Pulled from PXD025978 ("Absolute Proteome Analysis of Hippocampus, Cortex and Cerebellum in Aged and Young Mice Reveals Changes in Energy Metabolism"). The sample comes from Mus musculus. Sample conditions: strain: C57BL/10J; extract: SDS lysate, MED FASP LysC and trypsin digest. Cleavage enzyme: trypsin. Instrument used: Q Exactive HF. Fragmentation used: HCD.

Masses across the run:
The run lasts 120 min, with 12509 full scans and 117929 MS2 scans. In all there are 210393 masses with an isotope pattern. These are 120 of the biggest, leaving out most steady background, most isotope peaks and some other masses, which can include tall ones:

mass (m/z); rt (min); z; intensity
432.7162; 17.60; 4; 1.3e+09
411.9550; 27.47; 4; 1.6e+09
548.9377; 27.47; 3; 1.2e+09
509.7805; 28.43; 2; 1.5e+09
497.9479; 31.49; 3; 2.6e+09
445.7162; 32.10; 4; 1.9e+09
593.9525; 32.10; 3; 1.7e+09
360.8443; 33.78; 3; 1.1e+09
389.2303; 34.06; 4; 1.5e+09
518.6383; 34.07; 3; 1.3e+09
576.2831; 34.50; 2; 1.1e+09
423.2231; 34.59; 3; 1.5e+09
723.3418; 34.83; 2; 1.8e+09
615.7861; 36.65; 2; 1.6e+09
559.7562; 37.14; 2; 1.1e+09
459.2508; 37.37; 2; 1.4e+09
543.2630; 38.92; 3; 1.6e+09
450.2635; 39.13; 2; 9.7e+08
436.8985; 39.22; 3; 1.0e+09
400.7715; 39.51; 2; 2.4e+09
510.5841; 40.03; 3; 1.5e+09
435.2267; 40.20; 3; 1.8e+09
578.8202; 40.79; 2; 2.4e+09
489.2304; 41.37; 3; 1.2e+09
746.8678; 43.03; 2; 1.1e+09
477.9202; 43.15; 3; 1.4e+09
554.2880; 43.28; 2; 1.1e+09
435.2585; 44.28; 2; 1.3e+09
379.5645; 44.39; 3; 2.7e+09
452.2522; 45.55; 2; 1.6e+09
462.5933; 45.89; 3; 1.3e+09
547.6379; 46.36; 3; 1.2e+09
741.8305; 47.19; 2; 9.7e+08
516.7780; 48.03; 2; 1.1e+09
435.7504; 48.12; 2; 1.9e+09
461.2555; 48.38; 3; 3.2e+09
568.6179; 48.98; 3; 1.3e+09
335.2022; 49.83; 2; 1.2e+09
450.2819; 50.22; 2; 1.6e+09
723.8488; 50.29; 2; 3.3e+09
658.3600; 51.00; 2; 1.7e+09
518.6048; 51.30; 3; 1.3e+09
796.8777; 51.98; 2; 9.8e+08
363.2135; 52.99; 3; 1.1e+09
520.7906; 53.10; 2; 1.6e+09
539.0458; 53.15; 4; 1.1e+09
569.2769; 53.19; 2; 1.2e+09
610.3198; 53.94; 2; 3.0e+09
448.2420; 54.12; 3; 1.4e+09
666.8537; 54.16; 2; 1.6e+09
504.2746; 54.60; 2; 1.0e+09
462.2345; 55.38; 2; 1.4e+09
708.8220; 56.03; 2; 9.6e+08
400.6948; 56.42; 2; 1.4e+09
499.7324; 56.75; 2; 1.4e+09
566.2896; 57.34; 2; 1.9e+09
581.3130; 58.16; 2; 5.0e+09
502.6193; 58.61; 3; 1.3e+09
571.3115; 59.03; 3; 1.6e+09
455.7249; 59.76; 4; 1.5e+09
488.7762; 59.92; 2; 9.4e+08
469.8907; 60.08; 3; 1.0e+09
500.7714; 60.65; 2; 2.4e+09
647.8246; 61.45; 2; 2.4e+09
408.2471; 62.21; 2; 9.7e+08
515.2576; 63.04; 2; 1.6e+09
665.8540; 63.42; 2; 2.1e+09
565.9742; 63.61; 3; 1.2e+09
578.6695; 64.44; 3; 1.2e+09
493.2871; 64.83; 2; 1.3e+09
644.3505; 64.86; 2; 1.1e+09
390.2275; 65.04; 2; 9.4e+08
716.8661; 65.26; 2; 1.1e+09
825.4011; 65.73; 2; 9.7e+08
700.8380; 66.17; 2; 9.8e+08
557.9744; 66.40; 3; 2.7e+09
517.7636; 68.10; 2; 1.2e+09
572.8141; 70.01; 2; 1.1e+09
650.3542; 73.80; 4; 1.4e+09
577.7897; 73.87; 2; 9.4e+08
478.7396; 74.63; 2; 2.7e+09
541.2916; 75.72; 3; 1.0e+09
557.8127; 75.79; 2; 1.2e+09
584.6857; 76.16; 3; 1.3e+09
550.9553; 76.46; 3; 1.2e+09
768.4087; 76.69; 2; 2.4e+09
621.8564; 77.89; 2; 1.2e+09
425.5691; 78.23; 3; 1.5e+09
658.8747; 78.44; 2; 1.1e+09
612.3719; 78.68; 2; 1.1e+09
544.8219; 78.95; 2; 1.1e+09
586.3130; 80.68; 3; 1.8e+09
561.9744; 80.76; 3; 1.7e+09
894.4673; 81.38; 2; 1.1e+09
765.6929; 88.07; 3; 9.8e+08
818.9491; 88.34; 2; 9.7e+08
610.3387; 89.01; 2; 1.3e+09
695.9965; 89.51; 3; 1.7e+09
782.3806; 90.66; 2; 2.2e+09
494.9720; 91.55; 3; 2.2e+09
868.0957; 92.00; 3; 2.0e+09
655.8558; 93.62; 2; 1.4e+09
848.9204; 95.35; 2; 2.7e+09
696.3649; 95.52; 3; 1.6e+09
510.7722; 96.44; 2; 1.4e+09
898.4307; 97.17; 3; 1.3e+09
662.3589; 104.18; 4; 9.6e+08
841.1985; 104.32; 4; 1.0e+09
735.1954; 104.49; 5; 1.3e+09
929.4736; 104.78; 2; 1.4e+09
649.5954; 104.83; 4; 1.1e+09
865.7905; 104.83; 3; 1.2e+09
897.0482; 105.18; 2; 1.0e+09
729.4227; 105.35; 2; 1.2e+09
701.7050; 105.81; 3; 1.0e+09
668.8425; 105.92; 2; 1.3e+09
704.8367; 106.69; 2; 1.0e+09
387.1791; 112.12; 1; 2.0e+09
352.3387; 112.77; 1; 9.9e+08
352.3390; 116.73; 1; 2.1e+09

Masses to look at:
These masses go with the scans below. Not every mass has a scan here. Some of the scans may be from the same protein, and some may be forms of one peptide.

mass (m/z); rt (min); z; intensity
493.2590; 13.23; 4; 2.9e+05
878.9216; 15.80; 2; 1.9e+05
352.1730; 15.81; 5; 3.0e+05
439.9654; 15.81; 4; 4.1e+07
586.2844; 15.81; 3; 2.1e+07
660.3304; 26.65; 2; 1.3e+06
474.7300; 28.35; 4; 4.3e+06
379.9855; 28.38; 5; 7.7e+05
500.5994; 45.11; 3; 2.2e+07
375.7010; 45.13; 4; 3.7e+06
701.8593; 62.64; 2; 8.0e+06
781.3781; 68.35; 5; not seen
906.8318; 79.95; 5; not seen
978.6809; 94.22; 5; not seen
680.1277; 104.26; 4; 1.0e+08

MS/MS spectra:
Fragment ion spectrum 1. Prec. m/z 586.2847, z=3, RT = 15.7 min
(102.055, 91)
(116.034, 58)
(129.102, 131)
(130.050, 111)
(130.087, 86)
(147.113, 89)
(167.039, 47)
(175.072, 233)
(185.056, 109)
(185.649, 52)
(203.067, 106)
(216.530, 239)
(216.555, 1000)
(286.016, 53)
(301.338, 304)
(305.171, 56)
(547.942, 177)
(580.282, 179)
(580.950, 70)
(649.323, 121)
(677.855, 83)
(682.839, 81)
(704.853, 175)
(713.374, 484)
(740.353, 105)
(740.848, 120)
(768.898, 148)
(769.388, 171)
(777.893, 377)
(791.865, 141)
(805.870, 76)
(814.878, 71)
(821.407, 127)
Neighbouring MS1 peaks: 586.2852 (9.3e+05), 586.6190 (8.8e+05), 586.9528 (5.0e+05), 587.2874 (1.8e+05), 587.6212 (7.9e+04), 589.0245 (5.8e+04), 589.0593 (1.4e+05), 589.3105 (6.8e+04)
Hits:
1. DSEAELQRRHEQMK, 90%
Source protein: Septin-7 (Septin7, O55131)
Peak labels: 102.055 -> immonium E, 129.102 -> y1-H2O, 130.087 -> y1-NH3, 147.113 -> y1, 175.072 -> a2, 185.056 -> b2-H2O, 203.067 -> b2, 547.942 -> y13 3+, 580.282 -> precursor-H2O 3+, 677.855 -> y10 2+, 713.374 -> y11 2+, 740.353 -> b12 2+, 740.848 -> b12 2+ 13C, 769.388 -> y12-NH3 2+, 777.893 -> y12 2+, 805.870 -> b13 2+, 821.407 -> y13 2+

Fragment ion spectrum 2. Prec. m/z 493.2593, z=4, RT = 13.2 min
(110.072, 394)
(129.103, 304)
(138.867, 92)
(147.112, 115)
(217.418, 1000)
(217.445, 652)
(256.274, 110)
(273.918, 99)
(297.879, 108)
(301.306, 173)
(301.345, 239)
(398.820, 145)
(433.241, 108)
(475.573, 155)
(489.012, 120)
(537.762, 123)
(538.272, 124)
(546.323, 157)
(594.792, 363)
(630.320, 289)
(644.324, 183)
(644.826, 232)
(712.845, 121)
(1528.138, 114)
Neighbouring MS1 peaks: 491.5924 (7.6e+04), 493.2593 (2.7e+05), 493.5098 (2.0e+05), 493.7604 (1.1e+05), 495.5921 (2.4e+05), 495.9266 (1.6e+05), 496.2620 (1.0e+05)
Hits:
1. SQRRTSTQENVHLSQAK, 90%
Source protein: Membrane-bound glycerophospholipid O-acyltransferase 2 (Mboat2, Q8R3I2)
Peak labels: 110.072 -> immonium H, 129.103 -> y1-H2O, 147.112 -> y1, 433.241 -> y4, 475.573 -> b12 3+, 489.012 -> precursor-NH3 4+, 537.762 -> b9 2+, 546.323 -> y5, 594.792 -> b10 2+, 644.324 -> b11 2+, 644.826 -> b11 2+ 13C, 712.845 -> b12 2+

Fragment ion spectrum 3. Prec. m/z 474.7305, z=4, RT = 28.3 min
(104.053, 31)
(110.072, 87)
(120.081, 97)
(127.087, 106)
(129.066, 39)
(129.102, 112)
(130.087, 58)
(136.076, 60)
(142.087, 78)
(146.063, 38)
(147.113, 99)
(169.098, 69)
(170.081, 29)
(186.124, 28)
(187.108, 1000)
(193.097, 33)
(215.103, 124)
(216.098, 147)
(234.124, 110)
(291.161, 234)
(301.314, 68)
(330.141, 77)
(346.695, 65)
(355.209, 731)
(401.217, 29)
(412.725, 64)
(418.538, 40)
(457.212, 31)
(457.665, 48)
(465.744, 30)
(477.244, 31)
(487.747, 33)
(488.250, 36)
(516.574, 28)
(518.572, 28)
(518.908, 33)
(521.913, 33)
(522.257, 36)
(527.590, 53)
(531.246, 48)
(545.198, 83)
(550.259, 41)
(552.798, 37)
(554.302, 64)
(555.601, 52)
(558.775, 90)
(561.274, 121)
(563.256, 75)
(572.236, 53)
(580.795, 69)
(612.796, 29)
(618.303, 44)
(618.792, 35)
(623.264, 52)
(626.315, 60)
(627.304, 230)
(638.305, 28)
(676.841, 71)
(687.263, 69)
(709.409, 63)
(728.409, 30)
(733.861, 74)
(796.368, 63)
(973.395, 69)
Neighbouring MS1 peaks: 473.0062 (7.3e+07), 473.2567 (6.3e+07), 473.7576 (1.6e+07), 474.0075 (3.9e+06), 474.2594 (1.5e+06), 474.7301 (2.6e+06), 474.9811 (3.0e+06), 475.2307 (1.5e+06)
Hits:
1. DVTNNVHYEN(+0.98)YRSRK, 99%
Source protein: Septin-7 (Septin7, O55131)
Peak labels: 110.072 -> immonium H, 129.102 -> y1-H2O, 130.087 -> y1-NH3, 136.076 -> immonium Y, 147.113 -> y1, 187.108 -> a2, 215.103 -> b2, 216.098 -> int TN, 330.141 -> int TNN, 346.695 -> y5-NH3 2+, 355.209 -> y5 2+, 412.725 -> y6 2+, 418.538 -> y9 3+, 477.244 -> y7 2+, 527.590 -> y12 3+, 545.198 -> int HYEN(+0.98), 550.259 -> y8-NH3 2+, 558.775 -> y8 2+, 561.274 -> y13 3+, 618.303 -> y9-H2O 2+, 618.792 -> y9-NH3 2+, 627.304 -> y9 2+, 676.841 -> y10 2+, 709.409 -> y5, 733.861 -> y11 2+

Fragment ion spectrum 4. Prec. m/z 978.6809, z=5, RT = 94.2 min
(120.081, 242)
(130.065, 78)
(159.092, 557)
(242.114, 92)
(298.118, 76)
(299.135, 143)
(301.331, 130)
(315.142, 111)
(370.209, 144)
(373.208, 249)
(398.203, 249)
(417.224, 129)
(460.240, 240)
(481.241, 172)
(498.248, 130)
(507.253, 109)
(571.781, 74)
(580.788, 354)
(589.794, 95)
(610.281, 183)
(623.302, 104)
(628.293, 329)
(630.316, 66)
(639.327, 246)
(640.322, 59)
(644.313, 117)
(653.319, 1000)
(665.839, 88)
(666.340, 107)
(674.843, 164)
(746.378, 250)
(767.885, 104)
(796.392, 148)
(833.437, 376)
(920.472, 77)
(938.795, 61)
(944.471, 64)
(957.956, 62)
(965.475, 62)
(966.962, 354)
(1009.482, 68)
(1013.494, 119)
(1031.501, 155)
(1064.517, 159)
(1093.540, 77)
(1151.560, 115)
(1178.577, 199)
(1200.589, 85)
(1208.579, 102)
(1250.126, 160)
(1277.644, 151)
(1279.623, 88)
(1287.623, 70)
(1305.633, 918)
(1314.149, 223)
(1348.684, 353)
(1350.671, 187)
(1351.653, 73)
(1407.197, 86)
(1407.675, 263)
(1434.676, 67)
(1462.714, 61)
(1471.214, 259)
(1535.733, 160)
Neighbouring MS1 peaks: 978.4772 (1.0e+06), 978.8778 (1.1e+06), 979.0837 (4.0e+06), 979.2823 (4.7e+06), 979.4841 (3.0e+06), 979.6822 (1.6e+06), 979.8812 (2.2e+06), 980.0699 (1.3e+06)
Hits: none found

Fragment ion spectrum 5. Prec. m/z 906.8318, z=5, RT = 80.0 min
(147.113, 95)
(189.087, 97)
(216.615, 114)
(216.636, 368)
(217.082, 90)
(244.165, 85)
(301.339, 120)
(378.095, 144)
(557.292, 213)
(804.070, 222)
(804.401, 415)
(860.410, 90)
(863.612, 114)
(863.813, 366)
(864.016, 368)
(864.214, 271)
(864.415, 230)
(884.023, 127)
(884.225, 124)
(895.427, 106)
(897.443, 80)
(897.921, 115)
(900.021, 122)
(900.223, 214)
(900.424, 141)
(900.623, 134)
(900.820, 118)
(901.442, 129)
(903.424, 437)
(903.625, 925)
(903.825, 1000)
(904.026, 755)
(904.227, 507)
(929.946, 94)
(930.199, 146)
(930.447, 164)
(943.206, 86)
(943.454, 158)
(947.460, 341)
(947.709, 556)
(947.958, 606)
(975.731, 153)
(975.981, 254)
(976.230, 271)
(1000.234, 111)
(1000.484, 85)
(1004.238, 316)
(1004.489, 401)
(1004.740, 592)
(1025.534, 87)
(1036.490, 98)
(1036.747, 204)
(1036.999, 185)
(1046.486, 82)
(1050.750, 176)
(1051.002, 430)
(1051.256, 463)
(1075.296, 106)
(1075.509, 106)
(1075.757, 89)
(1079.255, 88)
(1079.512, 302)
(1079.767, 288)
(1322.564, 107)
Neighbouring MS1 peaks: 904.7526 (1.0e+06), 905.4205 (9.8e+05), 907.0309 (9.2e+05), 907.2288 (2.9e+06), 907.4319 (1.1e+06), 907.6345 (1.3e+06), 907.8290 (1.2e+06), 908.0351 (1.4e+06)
Hits: unknown

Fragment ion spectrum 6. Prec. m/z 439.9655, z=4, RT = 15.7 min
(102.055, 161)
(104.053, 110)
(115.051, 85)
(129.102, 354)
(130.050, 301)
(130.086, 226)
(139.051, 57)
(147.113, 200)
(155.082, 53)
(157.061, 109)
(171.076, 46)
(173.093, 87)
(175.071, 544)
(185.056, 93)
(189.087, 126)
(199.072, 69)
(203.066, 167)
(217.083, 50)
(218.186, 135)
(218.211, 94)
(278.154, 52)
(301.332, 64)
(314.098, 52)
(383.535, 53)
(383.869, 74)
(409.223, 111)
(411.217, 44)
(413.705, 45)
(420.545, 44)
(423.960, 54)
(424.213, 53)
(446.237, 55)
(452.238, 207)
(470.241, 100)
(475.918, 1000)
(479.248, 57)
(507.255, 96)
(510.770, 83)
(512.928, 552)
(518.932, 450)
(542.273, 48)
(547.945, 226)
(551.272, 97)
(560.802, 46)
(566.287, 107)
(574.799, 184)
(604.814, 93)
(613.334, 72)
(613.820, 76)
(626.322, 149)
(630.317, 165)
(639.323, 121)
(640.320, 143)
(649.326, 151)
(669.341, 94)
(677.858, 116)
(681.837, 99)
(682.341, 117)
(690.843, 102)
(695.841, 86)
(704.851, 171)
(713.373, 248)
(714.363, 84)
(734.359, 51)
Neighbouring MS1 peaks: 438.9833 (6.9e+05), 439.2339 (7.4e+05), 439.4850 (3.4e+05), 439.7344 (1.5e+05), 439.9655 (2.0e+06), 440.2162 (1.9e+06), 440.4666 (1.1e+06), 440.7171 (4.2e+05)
Same neutral mass as scan 1, at another charge and at about the same time. Recurring here: that scan's b2, y1, y10 2+, y11 2+ and y13 3+.
Hits:
1. DSEAELQRRHEQMK, 99%
Source protein: Septin-7 (Septin7, O55131)
Peak labels: 102.055 -> immonium E, 104.053 -> immonium M, 129.102 -> y1-H2O, 130.086 -> y1-NH3, 147.113 -> y1, 175.071 -> a2, 185.056 -> b2-H2O, 189.087 -> int SE-CO, 199.072 -> int SE-H2O, 203.066 -> b2, 217.083 -> int SE, 278.154 -> y2, 314.098 -> b3-H2O, 409.223 -> y9 3+, 452.238 -> y10 3+, 475.918 -> y11 3+, 518.932 -> y12 3+, 547.945 -> y13 3+, 551.272 -> int RHEQ, 604.814 -> y9-NH3 2+, 613.334 -> y9 2+, 669.341 -> y10-NH3 2+, 677.858 -> y10 2+, 713.373 -> y11 2+

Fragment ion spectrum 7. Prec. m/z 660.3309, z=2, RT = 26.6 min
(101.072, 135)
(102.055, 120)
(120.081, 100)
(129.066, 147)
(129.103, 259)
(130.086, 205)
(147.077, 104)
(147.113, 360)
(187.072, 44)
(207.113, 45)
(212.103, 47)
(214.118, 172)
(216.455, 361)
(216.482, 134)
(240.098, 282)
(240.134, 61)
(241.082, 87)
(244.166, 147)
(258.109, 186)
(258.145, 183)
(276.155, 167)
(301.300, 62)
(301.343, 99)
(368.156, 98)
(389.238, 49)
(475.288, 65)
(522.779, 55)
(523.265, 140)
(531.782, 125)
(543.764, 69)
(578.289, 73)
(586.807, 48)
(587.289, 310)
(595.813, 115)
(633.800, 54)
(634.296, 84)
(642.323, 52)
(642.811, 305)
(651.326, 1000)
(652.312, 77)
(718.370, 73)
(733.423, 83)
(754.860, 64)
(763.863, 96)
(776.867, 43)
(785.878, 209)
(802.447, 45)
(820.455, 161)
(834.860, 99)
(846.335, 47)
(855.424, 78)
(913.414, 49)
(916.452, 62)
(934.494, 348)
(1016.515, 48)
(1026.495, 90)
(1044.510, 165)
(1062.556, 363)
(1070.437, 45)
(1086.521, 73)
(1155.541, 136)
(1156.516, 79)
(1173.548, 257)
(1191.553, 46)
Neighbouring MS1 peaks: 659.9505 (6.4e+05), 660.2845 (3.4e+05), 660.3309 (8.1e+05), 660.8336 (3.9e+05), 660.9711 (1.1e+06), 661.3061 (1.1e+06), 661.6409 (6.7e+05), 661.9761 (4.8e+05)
Hits:
1. EQQNSSRTLEK, 99%
Source protein: Septin-7 (Septin7, O55131)
Peak labels: 101.072 -> immonium Q, 102.055 -> a1, 129.103 -> y1-H2O, 130.086 -> y1-NH3, 147.113 -> y1, 240.098 -> b2-H2O, 241.082 -> b2-NH3, 258.109 -> b2, 258.145 -> y2-H2O, 276.155 -> y2, 368.156 -> b3-H2O, 389.238 -> y3, 522.779 -> y9-H2O 2+, 523.265 -> y9-NH3 2+, 531.782 -> y9 2+, 586.807 -> y10-H2O 2+, 595.813 -> y10 2+, 651.326 -> precursor-H2O 2+, 733.423 -> y6, 802.447 -> y7-H2O, 820.455 -> y7, 913.414 -> b8-H2O, 934.494 -> y8, 1016.515 -> a9, 1026.495 -> b9-H2O, 1044.510 -> b9, 1062.556 -> y9, 1155.541 -> b10-H2O, 1156.516 -> b10-NH3, 1173.548 -> b10

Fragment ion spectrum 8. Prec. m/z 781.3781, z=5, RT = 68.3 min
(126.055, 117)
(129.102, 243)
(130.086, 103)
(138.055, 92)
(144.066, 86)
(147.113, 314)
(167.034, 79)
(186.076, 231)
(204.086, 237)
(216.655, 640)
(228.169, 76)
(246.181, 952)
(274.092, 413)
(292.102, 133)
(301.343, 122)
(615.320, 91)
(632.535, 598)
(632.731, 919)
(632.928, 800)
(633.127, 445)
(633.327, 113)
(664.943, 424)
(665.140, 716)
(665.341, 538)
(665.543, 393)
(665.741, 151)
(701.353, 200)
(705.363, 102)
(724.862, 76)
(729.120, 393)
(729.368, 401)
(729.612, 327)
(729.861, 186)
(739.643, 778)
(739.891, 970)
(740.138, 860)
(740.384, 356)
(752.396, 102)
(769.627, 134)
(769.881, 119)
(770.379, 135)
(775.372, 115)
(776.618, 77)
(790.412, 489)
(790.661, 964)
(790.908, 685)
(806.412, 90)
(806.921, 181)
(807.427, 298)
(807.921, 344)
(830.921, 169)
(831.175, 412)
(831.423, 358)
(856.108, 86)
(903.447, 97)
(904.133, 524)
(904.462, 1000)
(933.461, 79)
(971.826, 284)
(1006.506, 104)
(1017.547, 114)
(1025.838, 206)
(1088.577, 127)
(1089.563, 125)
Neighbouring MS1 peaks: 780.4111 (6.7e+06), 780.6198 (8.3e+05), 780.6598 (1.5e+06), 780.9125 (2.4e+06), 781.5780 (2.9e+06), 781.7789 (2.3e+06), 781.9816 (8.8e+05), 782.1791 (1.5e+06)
Hits: no reliable match

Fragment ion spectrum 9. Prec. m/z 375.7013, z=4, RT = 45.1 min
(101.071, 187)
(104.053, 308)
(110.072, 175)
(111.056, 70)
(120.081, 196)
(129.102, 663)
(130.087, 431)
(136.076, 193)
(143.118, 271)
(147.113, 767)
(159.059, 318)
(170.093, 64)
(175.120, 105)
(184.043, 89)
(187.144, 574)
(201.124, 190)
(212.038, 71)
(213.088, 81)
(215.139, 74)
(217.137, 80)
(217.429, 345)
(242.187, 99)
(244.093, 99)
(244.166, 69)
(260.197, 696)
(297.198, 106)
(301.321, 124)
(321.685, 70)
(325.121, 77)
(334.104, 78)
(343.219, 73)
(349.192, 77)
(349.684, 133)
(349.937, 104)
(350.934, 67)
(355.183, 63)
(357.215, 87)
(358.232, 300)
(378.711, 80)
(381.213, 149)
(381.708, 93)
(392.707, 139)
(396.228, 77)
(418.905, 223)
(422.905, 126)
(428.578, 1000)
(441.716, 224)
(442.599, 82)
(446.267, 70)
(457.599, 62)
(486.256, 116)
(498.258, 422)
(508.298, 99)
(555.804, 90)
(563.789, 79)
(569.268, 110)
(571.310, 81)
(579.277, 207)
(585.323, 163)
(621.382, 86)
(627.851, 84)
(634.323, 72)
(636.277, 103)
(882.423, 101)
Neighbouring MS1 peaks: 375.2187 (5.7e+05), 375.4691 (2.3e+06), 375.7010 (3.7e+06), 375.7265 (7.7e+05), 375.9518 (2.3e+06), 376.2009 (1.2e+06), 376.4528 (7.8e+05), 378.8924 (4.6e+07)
Hits:
1. NMLIRTHMQDLK, 90%
Source protein: Septin-7 (Septin7, O55131)
Peak labels: 101.071 -> immonium Q, 104.053 -> immonium M, 110.072 -> immonium H, 129.102 -> y1-H2O, 130.087 -> y1-NH3, 147.113 -> y1, 242.187 -> y2-H2O, 260.197 -> y2, 357.215 -> y3-H2O, 381.213 -> y9 3+, 418.905 -> y10 3+, 486.256 -> y4-NH3, 508.298 -> int IRTH, 571.310 -> y9 2+, 627.851 -> y10 2+, 634.323 -> y5

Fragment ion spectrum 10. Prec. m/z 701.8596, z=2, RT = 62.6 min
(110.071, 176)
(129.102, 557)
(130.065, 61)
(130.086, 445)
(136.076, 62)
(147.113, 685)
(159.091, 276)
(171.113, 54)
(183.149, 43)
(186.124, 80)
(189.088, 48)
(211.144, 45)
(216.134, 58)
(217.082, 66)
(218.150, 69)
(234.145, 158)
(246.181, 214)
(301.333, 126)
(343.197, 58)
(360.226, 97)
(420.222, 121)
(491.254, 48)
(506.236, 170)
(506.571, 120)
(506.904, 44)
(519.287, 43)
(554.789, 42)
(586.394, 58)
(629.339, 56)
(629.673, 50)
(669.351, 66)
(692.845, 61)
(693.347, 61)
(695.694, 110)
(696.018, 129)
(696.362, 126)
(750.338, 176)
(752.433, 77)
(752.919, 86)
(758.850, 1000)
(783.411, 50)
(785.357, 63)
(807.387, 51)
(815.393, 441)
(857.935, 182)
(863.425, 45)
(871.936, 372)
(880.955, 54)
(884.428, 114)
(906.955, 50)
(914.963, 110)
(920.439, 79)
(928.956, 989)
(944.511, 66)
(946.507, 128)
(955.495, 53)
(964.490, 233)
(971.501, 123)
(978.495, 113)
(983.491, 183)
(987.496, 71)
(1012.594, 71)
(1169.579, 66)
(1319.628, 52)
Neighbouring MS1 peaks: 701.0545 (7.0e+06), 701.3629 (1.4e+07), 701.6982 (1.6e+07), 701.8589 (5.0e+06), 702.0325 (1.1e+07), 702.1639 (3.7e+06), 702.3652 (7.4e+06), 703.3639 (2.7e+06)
Hits: no peptide assigned

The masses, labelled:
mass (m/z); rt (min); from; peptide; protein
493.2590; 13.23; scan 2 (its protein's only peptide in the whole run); SQRRTSTQENVHLSQAK; Mboat2 (rests on one peptide)
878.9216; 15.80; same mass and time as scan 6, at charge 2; DSEAELQRRHEQMK; Septin7
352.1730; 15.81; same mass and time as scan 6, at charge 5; DSEAELQRRHEQMK; Septin7
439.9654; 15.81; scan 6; DSEAELQRRHEQMK; Septin7
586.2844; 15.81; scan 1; DSEAELQRRHEQMK; Septin7
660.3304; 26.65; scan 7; EQQNSSRTLEK; Septin7
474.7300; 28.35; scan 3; DVTNNVHYEN(+0.98)YRSRK; Septin7
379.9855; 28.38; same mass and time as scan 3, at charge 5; DVTNNVHYEN(+0.98)YRSRK; Septin7
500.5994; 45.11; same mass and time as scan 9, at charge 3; NMLIRTHMQDLK; Septin7
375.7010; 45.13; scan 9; NMLIRTHMQDLK; Septin7
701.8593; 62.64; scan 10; unassigned; -
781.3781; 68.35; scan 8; unassigned; -
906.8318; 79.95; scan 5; unassigned; -
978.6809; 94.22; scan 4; unassigned; -
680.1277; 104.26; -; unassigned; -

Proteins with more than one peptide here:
- Scans 1, 3, 6, 7 and 9: 4 peptides of Septin-7 (Septin7, O55131). These scans cover residues 286-312, 373-386 and 418-428 of its 436 residues.